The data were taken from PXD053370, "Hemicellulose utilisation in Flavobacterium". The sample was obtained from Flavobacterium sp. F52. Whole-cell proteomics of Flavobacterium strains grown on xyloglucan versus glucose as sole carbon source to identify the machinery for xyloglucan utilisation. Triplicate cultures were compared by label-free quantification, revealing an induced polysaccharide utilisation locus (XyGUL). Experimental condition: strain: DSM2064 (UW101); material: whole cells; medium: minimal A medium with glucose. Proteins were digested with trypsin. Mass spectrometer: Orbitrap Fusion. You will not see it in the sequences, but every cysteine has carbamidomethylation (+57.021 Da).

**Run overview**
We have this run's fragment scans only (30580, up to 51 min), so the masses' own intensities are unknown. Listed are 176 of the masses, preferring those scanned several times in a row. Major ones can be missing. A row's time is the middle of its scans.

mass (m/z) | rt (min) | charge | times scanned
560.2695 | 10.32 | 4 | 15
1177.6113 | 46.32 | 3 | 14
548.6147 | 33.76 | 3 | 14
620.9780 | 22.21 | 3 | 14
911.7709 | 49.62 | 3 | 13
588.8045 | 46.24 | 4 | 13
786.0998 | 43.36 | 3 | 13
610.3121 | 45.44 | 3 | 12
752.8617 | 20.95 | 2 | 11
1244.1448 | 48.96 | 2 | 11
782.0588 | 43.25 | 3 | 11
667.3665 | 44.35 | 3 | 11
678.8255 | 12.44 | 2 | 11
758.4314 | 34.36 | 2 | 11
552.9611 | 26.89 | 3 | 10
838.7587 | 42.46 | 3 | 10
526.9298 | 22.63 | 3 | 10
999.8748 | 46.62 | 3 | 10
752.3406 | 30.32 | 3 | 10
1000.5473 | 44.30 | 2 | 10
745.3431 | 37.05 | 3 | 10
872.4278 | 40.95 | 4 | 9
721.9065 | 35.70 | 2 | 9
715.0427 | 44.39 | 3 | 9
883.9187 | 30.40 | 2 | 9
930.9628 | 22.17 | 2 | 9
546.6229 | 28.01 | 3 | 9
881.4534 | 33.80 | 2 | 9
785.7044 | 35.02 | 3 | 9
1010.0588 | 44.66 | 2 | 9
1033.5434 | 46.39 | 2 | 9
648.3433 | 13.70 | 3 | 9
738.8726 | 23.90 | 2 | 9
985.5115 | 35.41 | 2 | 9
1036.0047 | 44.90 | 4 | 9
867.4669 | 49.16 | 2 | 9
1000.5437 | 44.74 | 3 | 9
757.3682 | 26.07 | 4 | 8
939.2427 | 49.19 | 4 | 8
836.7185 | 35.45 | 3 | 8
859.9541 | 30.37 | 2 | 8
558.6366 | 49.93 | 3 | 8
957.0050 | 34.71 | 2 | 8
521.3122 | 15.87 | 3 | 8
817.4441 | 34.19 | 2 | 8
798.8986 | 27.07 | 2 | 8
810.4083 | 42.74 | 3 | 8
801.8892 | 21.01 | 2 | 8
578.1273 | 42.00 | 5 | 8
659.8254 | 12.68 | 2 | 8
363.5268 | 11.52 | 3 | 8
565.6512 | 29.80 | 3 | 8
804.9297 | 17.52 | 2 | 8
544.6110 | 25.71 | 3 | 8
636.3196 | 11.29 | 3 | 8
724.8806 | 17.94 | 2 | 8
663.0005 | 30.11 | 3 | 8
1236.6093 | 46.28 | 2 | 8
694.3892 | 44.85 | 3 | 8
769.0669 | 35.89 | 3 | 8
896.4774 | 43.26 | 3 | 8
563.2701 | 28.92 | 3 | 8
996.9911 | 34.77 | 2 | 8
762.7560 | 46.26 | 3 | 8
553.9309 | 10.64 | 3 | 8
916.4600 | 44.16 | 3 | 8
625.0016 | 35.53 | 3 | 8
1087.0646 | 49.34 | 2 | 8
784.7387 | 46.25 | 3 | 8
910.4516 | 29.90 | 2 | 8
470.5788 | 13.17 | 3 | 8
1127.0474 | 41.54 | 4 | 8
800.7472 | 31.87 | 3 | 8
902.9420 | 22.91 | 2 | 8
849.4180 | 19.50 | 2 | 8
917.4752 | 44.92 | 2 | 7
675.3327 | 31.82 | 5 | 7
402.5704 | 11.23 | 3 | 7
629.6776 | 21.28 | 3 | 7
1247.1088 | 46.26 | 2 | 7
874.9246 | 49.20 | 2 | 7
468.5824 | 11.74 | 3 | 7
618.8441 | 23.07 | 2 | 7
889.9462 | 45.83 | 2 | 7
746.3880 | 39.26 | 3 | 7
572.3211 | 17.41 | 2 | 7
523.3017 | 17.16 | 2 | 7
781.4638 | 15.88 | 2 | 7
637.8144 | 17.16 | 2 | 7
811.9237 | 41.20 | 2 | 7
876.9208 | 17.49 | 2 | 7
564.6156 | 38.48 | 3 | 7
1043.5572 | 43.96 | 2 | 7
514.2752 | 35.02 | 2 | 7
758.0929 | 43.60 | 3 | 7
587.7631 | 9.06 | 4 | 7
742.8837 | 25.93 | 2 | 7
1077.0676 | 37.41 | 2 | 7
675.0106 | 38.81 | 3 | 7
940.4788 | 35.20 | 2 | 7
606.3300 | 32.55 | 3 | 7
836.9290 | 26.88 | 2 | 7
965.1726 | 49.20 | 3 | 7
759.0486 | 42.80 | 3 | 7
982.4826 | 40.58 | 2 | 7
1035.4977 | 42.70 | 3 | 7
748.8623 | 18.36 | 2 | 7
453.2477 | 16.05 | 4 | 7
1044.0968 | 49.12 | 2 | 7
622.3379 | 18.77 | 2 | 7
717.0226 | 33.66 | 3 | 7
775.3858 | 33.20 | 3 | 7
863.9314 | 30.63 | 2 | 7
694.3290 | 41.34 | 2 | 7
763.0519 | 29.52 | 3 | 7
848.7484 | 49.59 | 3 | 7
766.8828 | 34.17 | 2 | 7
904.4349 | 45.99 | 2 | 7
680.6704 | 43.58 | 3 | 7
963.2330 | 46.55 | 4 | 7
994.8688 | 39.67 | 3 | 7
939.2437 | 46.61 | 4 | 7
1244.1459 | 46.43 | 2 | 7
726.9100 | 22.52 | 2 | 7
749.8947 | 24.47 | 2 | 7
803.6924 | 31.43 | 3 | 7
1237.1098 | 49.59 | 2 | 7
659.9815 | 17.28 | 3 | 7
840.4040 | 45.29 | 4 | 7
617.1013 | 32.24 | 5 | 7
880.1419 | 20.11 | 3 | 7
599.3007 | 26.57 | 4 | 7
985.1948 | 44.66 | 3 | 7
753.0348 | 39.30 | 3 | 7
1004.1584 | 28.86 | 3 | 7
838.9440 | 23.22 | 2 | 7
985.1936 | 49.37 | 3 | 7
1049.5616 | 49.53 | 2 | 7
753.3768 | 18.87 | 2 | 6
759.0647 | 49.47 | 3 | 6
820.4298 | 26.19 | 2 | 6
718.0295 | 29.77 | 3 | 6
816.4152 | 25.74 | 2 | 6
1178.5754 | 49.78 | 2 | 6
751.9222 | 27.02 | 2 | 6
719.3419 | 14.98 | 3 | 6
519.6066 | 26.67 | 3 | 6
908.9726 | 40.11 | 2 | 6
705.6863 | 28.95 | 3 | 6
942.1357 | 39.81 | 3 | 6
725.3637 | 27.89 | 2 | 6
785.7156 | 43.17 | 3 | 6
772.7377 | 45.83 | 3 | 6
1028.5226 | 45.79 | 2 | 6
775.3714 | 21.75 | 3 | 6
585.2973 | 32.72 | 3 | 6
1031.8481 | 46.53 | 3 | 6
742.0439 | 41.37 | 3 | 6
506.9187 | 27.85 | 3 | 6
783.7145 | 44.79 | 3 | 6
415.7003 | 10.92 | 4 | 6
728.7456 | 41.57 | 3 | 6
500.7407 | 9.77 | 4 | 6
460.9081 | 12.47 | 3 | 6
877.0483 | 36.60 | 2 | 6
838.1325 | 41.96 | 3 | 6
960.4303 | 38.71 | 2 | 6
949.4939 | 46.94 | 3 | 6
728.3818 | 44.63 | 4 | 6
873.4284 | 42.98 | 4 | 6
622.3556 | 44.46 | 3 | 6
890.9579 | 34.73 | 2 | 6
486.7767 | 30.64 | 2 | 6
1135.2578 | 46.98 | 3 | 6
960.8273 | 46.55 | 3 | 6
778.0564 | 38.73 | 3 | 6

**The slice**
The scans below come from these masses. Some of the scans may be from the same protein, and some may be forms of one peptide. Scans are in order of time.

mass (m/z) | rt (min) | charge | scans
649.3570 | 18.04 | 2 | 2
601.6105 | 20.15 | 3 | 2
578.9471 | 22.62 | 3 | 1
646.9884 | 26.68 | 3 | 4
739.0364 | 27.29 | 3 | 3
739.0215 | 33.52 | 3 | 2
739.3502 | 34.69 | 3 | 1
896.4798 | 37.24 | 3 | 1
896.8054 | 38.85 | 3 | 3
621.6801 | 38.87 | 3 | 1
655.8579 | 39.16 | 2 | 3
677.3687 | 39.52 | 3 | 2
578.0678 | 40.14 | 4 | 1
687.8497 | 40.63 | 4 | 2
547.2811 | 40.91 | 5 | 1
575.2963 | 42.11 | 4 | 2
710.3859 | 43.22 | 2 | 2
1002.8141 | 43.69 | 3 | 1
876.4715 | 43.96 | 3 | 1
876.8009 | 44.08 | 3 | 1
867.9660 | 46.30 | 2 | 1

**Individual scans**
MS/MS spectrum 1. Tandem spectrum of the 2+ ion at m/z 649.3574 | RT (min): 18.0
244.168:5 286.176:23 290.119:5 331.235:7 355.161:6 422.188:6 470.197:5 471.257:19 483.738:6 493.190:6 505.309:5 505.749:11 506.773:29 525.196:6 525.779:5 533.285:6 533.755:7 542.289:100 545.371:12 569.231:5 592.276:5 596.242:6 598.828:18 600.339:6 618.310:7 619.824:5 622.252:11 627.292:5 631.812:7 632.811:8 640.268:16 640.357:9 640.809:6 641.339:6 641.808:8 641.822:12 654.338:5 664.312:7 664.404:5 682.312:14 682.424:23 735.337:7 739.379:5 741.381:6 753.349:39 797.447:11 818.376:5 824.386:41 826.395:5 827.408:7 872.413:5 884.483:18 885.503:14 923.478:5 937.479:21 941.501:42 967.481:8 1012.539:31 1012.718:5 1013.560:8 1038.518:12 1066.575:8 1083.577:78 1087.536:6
Labelled peaks:
286.176	b3
331.235	y3
471.257	y9++
506.773	y10++
533.285	y11-H2O++
542.289	y11++
545.371	y5
598.828	y12++
640.357	prec-H2O++
664.404	y6-H2O
682.424	y6
735.337	b8-H2O
753.349	b8
797.447	y7
884.483	y8
941.501	y9
967.481	b10
1012.539	y10
1038.518	b11
1083.577	y11
Best match: TIAAGSDHTIAIK
Certainty: 99%

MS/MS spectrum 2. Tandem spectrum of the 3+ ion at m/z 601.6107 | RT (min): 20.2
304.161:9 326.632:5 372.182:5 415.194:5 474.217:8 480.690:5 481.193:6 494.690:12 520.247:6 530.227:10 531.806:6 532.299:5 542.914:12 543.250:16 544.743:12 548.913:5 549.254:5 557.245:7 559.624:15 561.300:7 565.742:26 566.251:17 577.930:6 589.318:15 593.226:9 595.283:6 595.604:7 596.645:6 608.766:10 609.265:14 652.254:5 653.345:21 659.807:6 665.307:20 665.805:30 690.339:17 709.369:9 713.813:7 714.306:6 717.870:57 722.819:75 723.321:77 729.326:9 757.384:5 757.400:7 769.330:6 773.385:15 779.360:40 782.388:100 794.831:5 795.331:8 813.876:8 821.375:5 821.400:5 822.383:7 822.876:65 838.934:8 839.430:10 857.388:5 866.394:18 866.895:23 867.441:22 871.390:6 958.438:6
Labelled peaks:
304.161	y2
415.194	y3-H2O
474.217	b5
557.245	b10++
561.300	y4
577.930	y14+++
595.604	prec-H2O+++
608.766	y9++
609.265	y9++ iso1
665.307	y10++
665.805	y10++ iso1
690.339	y5
713.813	y11-H2O++
714.306	y11-NH3++
722.819	y11++
723.321	y11++ iso1
779.360	y12++
813.876	y13-H2O++
821.375	y6
822.876	y13++
857.388	y14-H2O++
866.394	y14++
866.895	y14++ iso1
958.438	y7
Best match: ASSLDLEEHMEKEER
Certainty: 99%

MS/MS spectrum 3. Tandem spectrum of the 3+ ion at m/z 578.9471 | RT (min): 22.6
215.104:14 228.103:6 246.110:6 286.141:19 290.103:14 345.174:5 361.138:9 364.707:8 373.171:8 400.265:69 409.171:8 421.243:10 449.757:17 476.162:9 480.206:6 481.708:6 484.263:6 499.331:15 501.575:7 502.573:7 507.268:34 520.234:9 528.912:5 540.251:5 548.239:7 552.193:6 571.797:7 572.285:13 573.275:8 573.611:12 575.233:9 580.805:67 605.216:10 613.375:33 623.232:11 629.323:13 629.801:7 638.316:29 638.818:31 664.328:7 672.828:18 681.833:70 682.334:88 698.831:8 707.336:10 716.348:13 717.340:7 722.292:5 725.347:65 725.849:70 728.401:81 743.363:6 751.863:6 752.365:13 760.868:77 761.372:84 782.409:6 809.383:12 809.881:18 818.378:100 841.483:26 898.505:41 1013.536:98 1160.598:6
Labelled peaks: -
Best match: unknown

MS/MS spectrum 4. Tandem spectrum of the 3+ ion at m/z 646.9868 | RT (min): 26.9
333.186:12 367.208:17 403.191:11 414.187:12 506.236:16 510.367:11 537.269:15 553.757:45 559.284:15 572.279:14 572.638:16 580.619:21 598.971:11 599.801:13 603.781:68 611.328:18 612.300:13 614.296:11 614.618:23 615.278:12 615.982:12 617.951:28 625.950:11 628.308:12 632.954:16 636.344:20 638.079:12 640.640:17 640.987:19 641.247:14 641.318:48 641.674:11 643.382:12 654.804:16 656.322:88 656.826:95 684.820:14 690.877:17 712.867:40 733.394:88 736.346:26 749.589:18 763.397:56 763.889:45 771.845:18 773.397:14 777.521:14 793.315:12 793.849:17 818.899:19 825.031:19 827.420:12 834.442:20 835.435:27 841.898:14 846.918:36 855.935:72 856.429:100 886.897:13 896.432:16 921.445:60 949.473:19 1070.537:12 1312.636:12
Labelled peaks:
333.186	y3
367.208	y7++
414.187	b4
537.269	y5
559.284	internal PVFGAS
572.279	y11++
603.781	b12++
628.308	b6
636.344	y6
640.987	prec-H2O+++
641.318	prec-NH3+++
656.322	y13++
656.826	y13++ iso1
712.867	y14++
733.394	y7
763.397	y15++
818.899	y16-NH3++
827.420	y16++
834.442	y8
846.918	y17-H2O++
855.935	y17++
856.429	y17++ iso1
921.445	y18++
949.473	y9
Best match: PMGQTLPAGHDTPVFGASR
Certainty: 99%

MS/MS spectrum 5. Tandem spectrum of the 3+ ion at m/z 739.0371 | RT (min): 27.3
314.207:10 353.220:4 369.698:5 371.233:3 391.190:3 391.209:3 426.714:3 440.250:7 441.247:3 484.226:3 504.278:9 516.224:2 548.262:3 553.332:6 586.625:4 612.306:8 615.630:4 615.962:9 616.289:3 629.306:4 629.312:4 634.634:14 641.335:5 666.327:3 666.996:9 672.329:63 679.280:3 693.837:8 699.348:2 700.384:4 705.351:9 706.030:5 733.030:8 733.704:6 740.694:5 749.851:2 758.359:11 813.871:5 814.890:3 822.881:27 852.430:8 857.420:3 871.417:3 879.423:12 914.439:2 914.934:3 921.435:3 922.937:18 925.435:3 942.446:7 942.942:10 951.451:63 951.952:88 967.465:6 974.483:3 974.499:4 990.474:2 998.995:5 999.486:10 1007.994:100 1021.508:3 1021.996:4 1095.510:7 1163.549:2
Labelled peaks:
314.207	b3
353.220	b4-H2O
369.698	y6++
371.233	b4
391.190	y3
426.714	y7++
440.250	b5-H2O
484.226	y8++
504.278	y4
548.262	y9++
553.332	b6-H2O
612.306	y10++
634.634	y16+++
641.335	y5
672.329	y17+++
693.837	y11++
700.384	b7
705.351	y18+++
733.030	prec-H2O+++
749.851	y12-NH3++
758.359	y12++
813.871	y13-H2O++
822.881	y13++
852.430	y7
879.423	y14++
914.439	y15-NH3++
914.934	y15-NH3++ iso1
922.937	y15++
942.446	y16-H2O++
942.942	y16-NH3++
951.451	y16++
951.952	y16++ iso1
967.465	y8
974.483	b9-H2O
998.995	y17-H2O++
999.486	y17-NH3++
1007.994	y17++
1095.510	y9
Best match: TVIGSIEEYKQDNPHLTDR
Certainty: 99%

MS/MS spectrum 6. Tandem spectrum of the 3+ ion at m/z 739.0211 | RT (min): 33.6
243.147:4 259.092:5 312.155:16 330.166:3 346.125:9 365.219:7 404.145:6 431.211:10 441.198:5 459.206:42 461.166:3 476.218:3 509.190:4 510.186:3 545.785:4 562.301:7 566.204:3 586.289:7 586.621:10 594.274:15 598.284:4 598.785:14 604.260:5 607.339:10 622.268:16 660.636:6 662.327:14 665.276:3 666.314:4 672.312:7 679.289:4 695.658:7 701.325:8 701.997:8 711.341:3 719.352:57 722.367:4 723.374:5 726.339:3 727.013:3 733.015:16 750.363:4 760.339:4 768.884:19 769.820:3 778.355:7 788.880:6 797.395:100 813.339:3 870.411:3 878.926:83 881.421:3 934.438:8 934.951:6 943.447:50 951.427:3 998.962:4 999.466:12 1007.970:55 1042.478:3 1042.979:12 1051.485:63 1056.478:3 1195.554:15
Labelled peaks:
259.092	internal EE
312.155	b3-H2O
330.166	b3
346.125	internal SEE
365.219	y3
431.211	a4
441.198	b4-H2O
459.206	b4
476.218	y8++
594.274	a5
598.284	y10++
604.260	b5-H2O
607.339	y5
622.268	b5
662.327	y11++
672.312	y17+++
679.289	b6
701.325	y18+++
719.352	y12++
722.367	y6
733.015	prec-H2O+++
750.363	a7
760.339	b7-H2O
768.884	y13++
778.355	b7
788.880	y14-NH3++
797.395	y14++
870.411	y15-NH3++
878.926	y15++
934.438	y16-H2O++
943.447	y16++
951.427	y8
998.962	y17-H2O++
999.466	b17++
1007.970	y17++
1042.478	y18-H2O++
1042.979	y18-NH3++
1051.485	y18++
1195.554	y10
Best match: LSEEYGVNKPFNDDELFAK
Certainty: 99%

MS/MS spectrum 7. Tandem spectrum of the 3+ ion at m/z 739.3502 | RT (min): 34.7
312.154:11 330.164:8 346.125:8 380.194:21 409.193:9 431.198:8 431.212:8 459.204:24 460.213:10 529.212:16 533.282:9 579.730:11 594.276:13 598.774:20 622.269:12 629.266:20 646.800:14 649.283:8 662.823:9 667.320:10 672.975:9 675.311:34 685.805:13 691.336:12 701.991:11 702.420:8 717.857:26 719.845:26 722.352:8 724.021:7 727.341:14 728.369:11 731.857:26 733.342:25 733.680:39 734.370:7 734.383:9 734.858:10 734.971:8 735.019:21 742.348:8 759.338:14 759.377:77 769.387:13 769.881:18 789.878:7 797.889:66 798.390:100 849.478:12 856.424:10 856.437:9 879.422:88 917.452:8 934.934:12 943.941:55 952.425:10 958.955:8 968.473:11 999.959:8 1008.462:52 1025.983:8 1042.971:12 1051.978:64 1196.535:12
Against scan 6, the neutral mass is about 0.99 Da heavier. Shared peaks include that scan's b3, b4 and b5. Shifted by that mass, divided by the ion's charge: scan 6's b17++ to 999.959, y8 to 952.425, y10 to 1196.535, y10++ to 598.774, y11++ to 662.823.
Labelled peaks:
312.154	b3-H2O
330.164	b3
346.125	internal SEE
431.212	a4
459.204	b4
594.276	a5
598.774	y10++
622.269	b5
662.823	y11++
719.845	y12++
733.342	prec-H2O+++
733.680	prec-NH3+++
769.387	y13++
797.889	y14++
798.390	y14++ iso1
879.422	y15++
934.934	y16-H2O++
943.941	y16++
952.425	y8
999.959	b17++
1008.462	y17++
1042.971	y18-H2O++
1051.978	y18++
1196.535	y10
Best match: LSEEYGVNKPFN[+0.9840]DDELFAK
Certainty: 85%
Close rivals: something unlisted, probability 15%

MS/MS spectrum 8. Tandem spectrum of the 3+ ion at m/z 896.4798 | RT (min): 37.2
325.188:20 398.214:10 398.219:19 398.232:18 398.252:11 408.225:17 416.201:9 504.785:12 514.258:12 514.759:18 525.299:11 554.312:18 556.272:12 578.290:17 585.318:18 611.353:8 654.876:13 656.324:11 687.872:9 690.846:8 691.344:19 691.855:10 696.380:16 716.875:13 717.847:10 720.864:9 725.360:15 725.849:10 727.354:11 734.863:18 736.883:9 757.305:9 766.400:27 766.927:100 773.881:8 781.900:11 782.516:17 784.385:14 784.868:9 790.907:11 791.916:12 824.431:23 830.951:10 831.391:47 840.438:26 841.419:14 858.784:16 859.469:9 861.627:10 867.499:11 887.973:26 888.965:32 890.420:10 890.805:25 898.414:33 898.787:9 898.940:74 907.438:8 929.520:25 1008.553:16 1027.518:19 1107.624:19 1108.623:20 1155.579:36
Labelled peaks:
325.188	internal PVQ
398.214	y3
504.785	y9++
525.299	internal PGASIV
554.312	y10++
696.380	y6
766.927	y15++
824.431	y7
830.951	y16++
831.391	b8
858.784	y25+++
890.805	prec-NH3+++
1008.553	y9
1027.518	b10
1107.624	y10
1108.623	y10 iso1
1155.579	b11
Best match: IPGNGTQYPVQPGASIVIAQNAINHK
Certainty: 85%
Close rivals: something unlisted, probability 15%

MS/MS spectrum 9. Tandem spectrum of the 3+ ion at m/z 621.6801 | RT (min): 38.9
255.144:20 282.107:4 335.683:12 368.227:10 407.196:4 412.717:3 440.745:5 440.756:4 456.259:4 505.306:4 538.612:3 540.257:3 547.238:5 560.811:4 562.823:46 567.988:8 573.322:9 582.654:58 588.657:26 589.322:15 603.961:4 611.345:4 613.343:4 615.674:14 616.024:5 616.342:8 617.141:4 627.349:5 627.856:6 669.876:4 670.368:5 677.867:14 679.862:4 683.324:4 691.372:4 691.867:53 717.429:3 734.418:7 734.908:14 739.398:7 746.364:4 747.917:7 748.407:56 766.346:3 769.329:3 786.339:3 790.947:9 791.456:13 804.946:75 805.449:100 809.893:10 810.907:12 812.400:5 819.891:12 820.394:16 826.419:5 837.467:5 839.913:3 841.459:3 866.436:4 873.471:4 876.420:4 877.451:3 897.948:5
Labelled peaks:
255.144	y2
335.683	b5++
368.227	y3
505.306	b8++
562.823	b9++
615.674	prec-H2O+++
627.349	b10++
627.856	b10++ iso1
670.368	b5
691.867	b11++
739.398	y6
748.407	b12++
804.946	b13++
805.449	b13++ iso1
873.471	b14++
Best match: LRREDLLIDEEIIHV
Certainty: 99%

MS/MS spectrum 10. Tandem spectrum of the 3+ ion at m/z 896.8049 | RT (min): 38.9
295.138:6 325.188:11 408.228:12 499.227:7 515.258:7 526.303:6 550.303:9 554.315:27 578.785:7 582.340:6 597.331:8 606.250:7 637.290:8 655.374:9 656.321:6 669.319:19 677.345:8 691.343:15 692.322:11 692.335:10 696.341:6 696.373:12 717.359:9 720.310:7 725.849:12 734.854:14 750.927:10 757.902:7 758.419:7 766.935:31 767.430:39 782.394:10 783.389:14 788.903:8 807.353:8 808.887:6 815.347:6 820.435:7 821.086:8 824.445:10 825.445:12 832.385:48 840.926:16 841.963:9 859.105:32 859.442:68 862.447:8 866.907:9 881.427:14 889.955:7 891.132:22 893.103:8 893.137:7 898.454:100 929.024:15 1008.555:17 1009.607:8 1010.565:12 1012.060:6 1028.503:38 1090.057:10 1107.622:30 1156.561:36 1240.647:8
Against scan 8, this peptide measures about 0.98 Da heavier. Shared peaks include that scan's y6, y7, y9, y10, y10++ and y15++. Shifted by that mass: that scan's b8 to 832.385, b10 to 1028.503, b11 to 1156.561.
Labelled peaks:
325.188	internal PVQ
554.315	y10++
582.340	y5
669.319	b7
696.373	y6
758.419	y15-NH3++
766.935	y15++
767.430	y15++ iso1
815.347	b8-NH3
824.445	y7
832.385	b8
891.132	prec-NH3+++
929.024	y18++
1008.555	y9
1010.565	y19++
1028.503	b10
1107.622	y10
1156.561	b11
Best match: IPGN[+0.9840]GTQYPVQPGASIVIAQNAINHK
Certainty: 75%
Close rivals: PIGN[+0.9840]GTQYPVQPGASIVIAQNAINHK, probability 5%; something unlisted, probability 20%
The peaks leave doubt about the order of one residue pair.

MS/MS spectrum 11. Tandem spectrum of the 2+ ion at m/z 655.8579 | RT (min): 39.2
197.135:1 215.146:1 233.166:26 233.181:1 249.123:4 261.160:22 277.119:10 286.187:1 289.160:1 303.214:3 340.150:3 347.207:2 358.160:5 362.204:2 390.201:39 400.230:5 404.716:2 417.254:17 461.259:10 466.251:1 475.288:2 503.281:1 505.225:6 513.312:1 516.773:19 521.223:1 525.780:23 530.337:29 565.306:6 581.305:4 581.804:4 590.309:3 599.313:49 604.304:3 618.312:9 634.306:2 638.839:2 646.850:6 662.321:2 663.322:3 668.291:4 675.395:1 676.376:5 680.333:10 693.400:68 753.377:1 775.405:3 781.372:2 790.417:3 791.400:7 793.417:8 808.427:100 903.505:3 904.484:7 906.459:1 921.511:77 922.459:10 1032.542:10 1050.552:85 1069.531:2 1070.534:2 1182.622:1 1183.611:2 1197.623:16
Labelled peaks:
233.166	a2
249.123	internal FE-CO
261.160	b2
277.119	internal FE
286.187	y2-NH3
303.214	y2
340.150	internal ELD-H2O
347.207	y5++
358.160	internal ELD
362.204	a3
390.201	b3
400.230	y3-NH3
404.716	y6++
417.254	y3
461.259	y7++
475.288	a4
503.281	b4
505.225	internal FELD
513.312	y4-NH3
516.773	y8-H2O++
521.223	internal ELDY
525.780	y8++
530.337	y4
590.309	y9-H2O++
599.313	y9++
618.312	b5
646.850	prec-H2O++
676.376	y5-NH3
693.400	y5
753.377	a6
781.372	b6
790.417	y6-H2O
791.400	y6-NH3
808.427	y6
903.505	y7-H2O
904.484	y7-NH3
921.511	y7
1032.542	y8-H2O
1050.552	y8
1197.623	y9
Best match: LFELDYLNRK
Certainty: 99%

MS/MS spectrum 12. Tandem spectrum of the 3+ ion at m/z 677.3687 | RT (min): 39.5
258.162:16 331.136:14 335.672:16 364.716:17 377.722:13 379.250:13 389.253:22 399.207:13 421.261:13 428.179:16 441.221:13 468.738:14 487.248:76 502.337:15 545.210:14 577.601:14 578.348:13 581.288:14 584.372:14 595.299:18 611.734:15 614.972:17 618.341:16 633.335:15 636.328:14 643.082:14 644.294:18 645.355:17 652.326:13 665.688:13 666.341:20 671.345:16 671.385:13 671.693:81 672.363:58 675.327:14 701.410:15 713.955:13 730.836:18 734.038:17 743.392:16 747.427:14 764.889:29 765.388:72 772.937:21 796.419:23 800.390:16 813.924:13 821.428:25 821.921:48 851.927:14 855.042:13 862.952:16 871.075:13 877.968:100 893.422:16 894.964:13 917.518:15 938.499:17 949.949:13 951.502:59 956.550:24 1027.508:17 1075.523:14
Labelled peaks:
258.162	b2-H2O
364.716	y6++
389.253	b3
421.261	y7++
487.248	y4
502.337	b4
595.299	b9++
671.693	prec-NH3+++
743.392	b6-NH3
764.889	y12++
821.428	y13++
877.968	b14++
951.502	y15++
Best match: KFILEEWENLKIPNEK
Certainty: 90%

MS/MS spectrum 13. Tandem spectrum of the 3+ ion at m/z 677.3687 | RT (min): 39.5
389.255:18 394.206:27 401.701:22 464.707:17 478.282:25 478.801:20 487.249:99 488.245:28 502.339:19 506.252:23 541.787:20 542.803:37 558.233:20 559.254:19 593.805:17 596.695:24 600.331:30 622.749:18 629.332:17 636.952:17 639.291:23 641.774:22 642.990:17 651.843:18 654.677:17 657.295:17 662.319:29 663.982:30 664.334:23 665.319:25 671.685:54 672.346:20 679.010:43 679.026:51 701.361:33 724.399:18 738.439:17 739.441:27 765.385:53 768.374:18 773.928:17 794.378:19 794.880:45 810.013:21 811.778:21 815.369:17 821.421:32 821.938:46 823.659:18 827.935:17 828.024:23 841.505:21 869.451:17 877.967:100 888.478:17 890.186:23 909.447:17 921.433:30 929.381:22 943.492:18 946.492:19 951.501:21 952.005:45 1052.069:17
Same precursor as scan 12 and at about the same time. Recurring here: that scan's b3, b4, b14++, y4, y13++ and y15++.
Labelled peaks:
389.255	b3
478.282	y8++
487.249	y4
502.339	b4
542.803	y9++
600.331	y5
651.843	b10++
671.685	prec-NH3+++
821.421	y13++
841.505	y7
869.451	b14-NH3++
877.967	b14++
946.492	b7
951.501	y15++
952.005	y15++ iso1
Best match: KFILEEWENLKIPNEK
Certainty: 99%

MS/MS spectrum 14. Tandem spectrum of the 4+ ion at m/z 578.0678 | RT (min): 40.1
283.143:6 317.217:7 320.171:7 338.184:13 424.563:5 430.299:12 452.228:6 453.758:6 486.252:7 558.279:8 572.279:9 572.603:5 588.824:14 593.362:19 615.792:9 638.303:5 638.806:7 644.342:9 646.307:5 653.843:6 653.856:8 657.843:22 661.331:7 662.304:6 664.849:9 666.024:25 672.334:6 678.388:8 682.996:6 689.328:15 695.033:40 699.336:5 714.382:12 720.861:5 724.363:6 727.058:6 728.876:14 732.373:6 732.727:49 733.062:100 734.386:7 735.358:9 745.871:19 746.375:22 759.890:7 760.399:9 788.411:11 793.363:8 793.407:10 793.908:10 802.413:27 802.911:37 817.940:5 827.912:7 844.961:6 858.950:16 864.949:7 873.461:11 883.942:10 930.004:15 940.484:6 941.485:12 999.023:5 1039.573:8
Labelled peaks:
317.217	y3
430.299	y4
453.758	b8++
486.252	b13+++
588.824	y10++
593.362	y5
644.342	y11-NH3++
666.024	y17+++
678.388	b6
695.033	y18+++
728.876	b13++
732.727	y19+++
733.062	y19+++ iso1
759.890	y13++
760.399	y13++ iso1
793.407	b14-H2O++
793.908	b14-H2O++ iso1
802.413	b14++
802.911	b14++ iso1
858.950	b15++
864.949	y15-NH3++
873.461	y15++
930.004	y16++
940.484	b16++
1039.573	y9
Best match: ILSHINLDVQHGEFIYIIGK
Certainty: 99%

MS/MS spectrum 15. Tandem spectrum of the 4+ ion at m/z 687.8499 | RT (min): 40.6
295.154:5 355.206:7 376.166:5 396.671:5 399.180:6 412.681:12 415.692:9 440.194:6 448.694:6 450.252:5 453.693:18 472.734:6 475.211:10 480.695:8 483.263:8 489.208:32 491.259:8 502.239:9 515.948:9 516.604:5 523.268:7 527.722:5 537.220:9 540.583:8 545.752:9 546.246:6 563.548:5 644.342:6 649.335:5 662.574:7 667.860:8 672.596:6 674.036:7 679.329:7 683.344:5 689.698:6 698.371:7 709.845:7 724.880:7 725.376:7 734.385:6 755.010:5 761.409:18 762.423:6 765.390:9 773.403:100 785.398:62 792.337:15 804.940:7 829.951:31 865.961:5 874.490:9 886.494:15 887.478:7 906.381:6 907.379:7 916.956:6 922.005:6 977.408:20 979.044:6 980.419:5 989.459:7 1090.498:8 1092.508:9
Labelled peaks:
396.671	b6++
453.693	b7++
480.695	b8-NH3++
489.208	b8++
502.239	b4-CH4SO
515.948	y13+++
545.752	b9++
667.860	y11++
683.344	prec-H2O++++
724.880	y12++
725.376	y12++ iso1
761.409	internal PNWLHI
773.403	y13++
785.398	y7
792.337	b6
829.951	y14++
886.494	y15++
906.381	b7
916.956	b15-H2O++
922.005	y16++
977.408	b8
979.044	y17++
1090.498	b9
Best match: M[+15.9949]FRDPENALLPNWLHIPVGYHGR
Certainty: 90%

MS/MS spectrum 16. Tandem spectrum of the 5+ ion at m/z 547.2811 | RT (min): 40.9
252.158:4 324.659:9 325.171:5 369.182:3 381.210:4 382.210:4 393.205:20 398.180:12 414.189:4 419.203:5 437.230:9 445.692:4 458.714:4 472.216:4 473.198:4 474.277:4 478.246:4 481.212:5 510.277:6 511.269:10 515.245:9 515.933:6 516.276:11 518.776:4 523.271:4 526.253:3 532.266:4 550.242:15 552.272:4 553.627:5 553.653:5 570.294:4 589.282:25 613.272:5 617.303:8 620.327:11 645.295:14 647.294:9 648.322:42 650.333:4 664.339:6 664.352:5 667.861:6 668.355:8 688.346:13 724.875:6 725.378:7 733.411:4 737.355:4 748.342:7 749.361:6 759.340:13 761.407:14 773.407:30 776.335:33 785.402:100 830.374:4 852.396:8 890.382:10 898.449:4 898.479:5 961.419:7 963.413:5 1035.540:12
Against scan 15, this peptide measures about 16.00 Da lighter. Recurring here: scan 15's y7, y11++, y12++ and y13++. Moved by the same mass, divided by the ion's charge: scan 15's b6 to 776.335, b7 to 890.382, b7++ to 445.692, b8 to 961.419, b8++ to 481.212.
Labelled peaks:
393.205	y7++
398.180	internal PNW
419.203	internal FRD
437.230	internal WLH
445.692	b7++
472.216	b8-H2O++
481.212	b8++
515.245	y4-NH3
515.933	y13+++
532.266	y4
550.242	b4
553.627	y14+++
589.282	y5
647.294	b5
648.322	internal PNWLH
667.861	y11++
688.346	y6
724.875	y12++
725.378	y12++ iso1
748.342	a6
761.407	internal PNWLHI
773.407	y13++
776.335	b6
785.402	y7
890.382	b7
898.479	y8
961.419	b8
1035.540	y9
Best match: MFRDPENALLPNWLHIPVGYHGR
Certainty: 99%

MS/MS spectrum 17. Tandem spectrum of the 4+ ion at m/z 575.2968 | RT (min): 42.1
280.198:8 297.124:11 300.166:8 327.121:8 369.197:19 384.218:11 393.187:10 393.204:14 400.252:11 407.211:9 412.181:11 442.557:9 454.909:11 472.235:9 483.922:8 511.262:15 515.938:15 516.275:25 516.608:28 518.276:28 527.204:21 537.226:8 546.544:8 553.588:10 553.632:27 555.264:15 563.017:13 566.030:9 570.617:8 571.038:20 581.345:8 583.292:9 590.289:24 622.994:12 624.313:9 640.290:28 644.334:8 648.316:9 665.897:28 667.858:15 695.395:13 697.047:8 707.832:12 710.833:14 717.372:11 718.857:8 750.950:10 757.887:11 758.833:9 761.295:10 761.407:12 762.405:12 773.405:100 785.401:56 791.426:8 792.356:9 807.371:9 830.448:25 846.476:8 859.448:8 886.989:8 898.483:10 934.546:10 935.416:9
Compared with scan 16, this peptide measures about 434.21 Da lighter. Recurring here: that scan's y7, y7++, y8, y11++, y13++, y13+++ and y14+++. Shifted by that mass: that scan's b8 to 527.204 (b5 here).
Labelled peaks:
300.166	y8+++
369.197	y3
393.204	y7++
412.181	internal PENA
511.262	internal LPNW
515.938	y13+++
516.275	y13+++ iso1
516.608	y13+++ iso2
518.276	y9++
527.204	b5
546.544	y19++++
553.632	y14+++
571.038	prec-NH3++++
640.290	b6
667.858	y11++
761.407	internal PNWLHI
773.405	y13++
785.401	y7
898.483	y8
Best match: DPENALLPNWLHIPVGYHGR
Certainty: 90%

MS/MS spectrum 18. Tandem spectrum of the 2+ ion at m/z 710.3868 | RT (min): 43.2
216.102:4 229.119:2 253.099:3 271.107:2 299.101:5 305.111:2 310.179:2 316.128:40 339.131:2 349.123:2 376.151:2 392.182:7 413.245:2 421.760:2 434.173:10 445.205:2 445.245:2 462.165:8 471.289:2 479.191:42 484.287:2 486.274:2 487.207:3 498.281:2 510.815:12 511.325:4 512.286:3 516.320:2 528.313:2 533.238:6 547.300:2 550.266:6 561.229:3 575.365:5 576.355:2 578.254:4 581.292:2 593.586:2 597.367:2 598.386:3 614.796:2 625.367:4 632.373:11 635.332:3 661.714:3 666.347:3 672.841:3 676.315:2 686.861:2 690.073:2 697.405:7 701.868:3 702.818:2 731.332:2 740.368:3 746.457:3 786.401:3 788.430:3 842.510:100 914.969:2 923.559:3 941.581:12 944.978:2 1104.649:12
Labelled peaks:
316.128	b2
392.182	internal EYV
413.245	y8-NH3++
421.760	y8++
471.289	y9++
479.191	b3
512.286	internal PLGPF
550.266	a4
578.254	b4
625.367	internal PLGPFL
632.373	y6
701.868	prec-NH3++
842.510	y8
941.581	y9
1104.649	y10
Best match: WEYVPLGPFLAK
Certainty: 90%

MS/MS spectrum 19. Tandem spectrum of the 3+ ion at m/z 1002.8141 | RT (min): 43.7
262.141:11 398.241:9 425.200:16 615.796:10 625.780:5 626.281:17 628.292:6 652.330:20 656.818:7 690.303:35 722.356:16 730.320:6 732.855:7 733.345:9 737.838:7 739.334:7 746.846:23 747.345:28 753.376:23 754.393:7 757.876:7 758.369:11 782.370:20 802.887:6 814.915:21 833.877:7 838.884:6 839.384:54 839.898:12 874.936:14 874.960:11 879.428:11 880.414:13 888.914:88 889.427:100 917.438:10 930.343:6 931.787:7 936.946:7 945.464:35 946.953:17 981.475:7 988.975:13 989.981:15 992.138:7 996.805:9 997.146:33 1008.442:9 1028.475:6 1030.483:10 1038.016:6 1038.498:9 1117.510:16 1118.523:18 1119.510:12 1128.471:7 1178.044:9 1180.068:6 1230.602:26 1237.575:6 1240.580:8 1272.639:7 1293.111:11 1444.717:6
Labelled peaks:
262.141	y2
398.241	internal LANV
425.200	y3
615.796	y10++
625.780	b11++
652.330	y5
656.818	y11-NH3++
690.303	b12++
722.356	y12++
737.838	b13-H2O++
746.846	b13++
747.345	b13++ iso1
753.376	y6
757.876	y13++
782.370	b14++
839.384	b15++
880.414	b16-NH3++
888.914	b16++
936.946	b17-NH3++
945.464	b17++
988.975	b18++
996.805	prec-H2O+++
997.146	prec-NH3+++
1008.442	b9
1030.483	y8
1117.510	y9
1118.523	b20-H2O++
1178.044	b21++
1230.602	y10
Best match: YFTHTGGMLNQELANVISNYTNIYDK
Certainty: 99%

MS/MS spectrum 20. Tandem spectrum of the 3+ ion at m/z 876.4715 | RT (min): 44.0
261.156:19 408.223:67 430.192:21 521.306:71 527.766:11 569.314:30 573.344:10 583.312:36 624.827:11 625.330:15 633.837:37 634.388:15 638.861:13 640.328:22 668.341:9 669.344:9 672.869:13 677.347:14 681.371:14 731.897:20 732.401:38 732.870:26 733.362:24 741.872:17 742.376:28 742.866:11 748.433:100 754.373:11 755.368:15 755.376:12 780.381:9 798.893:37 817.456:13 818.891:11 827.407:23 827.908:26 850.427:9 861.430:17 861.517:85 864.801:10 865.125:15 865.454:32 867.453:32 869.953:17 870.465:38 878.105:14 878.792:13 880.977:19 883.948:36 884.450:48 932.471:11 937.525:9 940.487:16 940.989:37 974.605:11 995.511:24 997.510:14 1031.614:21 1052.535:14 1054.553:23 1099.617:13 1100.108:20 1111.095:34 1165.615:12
Labelled peaks:
261.156	y2
408.223	y3
430.192	b4
521.306	y4
583.312	b11++
624.827	b12-H2O++
625.330	b12-NH3++
633.837	b12++
634.388	y5
640.328	b6
668.341	b13-H2O++
677.347	b13++
681.371	y12++
731.897	y13++
732.870	b14-H2O++
733.362	b14-NH3++
741.872	b14++
742.376	b14++ iso1
748.433	y6
754.373	b7
798.893	b15++
818.891	b16-NH3++
827.407	b16++
827.908	b16++ iso1
850.427	b8-NH3
861.517	y7
867.453	b8
870.465	prec-H2O+++
880.977	y16++
883.948	b17++
884.450	b17++ iso1
937.525	y17++
940.487	b18++
974.605	y8
995.511	b9
997.510	b19++
1031.614	y9
1052.535	b10
1099.617	y20++
1165.615	b11
Best match: GKDEPLNIQGITSENGLINIIFNK
Certainty: 99%

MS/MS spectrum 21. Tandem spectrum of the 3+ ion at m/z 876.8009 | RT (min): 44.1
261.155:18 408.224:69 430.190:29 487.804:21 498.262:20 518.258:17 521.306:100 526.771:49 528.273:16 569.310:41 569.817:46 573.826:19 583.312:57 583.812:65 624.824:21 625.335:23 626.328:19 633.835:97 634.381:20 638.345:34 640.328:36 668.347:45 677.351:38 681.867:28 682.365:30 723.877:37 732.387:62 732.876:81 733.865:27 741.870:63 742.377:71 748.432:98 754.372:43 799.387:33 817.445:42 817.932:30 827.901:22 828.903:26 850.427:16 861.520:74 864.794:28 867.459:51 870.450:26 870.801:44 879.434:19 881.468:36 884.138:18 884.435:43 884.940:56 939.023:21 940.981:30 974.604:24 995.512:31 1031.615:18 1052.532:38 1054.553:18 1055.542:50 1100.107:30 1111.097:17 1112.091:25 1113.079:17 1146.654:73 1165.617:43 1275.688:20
Compared with scan 20, this peptide measures about 0.99 Da heavier. Shared peaks include scan 20's y2, y3, y4, y5, y6, y7, y8 and y9. Moved by the same mass, divided by the ion's charge: scan 20's b15++ to 799.387, b16++ to 827.901, b17++ to 884.435, b18++ to 940.981, y12++ to 681.867.
Labelled peaks:
261.155	y2
408.224	y3
430.190	b4
487.804	y8++
498.262	b9++
518.258	b10-NH3++
521.306	y4
526.771	b10++
573.826	y10++
583.312	b11++
583.812	b11++ iso1
624.824	b12-H2O++
633.835	b12++
634.381	y5
638.345	y11++
640.328	b6
668.347	b13-H2O++
677.351	b13++
681.867	y12++
682.365	y12++ iso1
723.877	y13-NH3++
732.387	y13++
732.876	b14-H2O++
741.870	b14++
742.377	b14++ iso1
748.432	y6
754.372	b7
799.387	b15++
817.445	y15++
827.901	b16++
850.427	b8-NH3
861.520	y7
867.459	b8
870.801	prec-H2O+++
881.468	y16++
884.435	b17++
884.940	b17++ iso1
940.981	b18++
974.604	y8
995.512	b9
1031.615	y9
1052.532	b10
1054.553	b20++
1100.107	y20++
1111.097	b21++
1146.654	y10
1165.617	b11
1275.688	y11
Best match: GKDEPLNIQGITSEN[+0.9840]GLINIIFNK
Certainty: 99%

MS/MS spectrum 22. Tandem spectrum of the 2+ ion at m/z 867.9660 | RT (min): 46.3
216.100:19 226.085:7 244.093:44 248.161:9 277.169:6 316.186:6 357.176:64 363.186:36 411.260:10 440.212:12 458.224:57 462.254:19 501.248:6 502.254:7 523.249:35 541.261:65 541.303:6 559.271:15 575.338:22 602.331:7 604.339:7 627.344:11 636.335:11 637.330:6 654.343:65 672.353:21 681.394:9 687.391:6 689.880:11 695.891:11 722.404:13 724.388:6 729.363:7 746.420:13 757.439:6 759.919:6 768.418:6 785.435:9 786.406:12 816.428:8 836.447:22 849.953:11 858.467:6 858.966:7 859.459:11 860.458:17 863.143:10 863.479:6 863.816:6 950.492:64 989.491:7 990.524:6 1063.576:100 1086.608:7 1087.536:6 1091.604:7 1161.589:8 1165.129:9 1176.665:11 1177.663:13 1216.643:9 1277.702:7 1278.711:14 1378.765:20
Labelled peaks:
216.100	a2
226.085	b2-H2O
244.093	b2
248.161	y2
316.186	internal ITT
357.176	b3
363.186	y3
440.212	b4-H2O
458.224	b4
462.254	y4
541.261	b5-H2O
559.271	b5
575.338	y5
654.343	b6-H2O
672.353	b6
689.880	y12++
722.404	y6
746.420	y13++
757.439	a7
768.418	b7-NH3
785.435	b7
836.447	y7
858.966	prec-H2O++
859.459	prec-NH3++
950.492	y8
1063.576	y9
1176.665	y10
1177.663	y10 iso1
1277.702	y11
1378.765	y12
Best match: NEITTILNNFLVDTK
Certainty: 99%

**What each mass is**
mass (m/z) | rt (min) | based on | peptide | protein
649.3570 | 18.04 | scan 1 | TIAAGSDHTIAIK | -
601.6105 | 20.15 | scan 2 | ASSLDLEEHMEKEER | -
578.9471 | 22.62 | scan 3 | unknown | -
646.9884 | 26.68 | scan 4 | PMGQTLPAGHDTPVFGASR | fumarylacetoacetase (A0A444VZT2)
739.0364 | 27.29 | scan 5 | TVIGSIEEYKQDNPHLTDR | -
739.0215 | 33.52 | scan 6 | LSEEYGVNKPFNDDELFAK | -
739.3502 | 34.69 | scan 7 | LSEEYGVNKPFN[+0.9840]DDELFAK | -
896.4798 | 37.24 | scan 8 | IPGNGTQYPVQPGASIVIAQNAINHK | -
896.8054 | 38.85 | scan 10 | IPGN[+0.9840]GTQYPVQPGASIVIAQNAINHK (uncertain) | -
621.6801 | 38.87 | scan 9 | LRREDLLIDEEIIHV | -
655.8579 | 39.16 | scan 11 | LFELDYLNRK | -
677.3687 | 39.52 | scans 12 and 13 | KFILEEWENLKIPNEK | -
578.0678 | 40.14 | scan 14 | ILSHINLDVQHGEFIYIIGK | -
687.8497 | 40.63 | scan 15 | M[+15.9949]FRDPENALLPNWLHIPVGYHGR | fumarylacetoacetase (A0A444VZT2)
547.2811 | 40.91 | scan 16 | MFRDPENALLPNWLHIPVGYHGR | fumarylacetoacetase (A0A444VZT2)
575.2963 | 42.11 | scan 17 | DPENALLPNWLHIPVGYHGR | fumarylacetoacetase (A0A444VZT2)
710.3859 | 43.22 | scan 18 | WEYVPLGPFLAK | fumarylacetoacetase (A0A444VZT2)
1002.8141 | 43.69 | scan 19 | YFTHTGGMLNQELANVISNYTNIYDK | -
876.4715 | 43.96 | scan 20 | GKDEPLNIQGITSENGLINIIFNK | -
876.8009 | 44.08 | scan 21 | GKDEPLNIQGITSEN[+0.9840]GLINIIFNK | -
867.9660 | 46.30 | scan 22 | NEITTILNNFLVDTK | -

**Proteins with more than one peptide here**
- Scans 4, 15, 16, 17 and 18: 4 peptides of fumarylacetoacetase (NU08_1983, A0A444VZT2, Flavobacterium anhuiense). These scans cover residues 149-171, 185-203 and 251-262 of its 427 residues.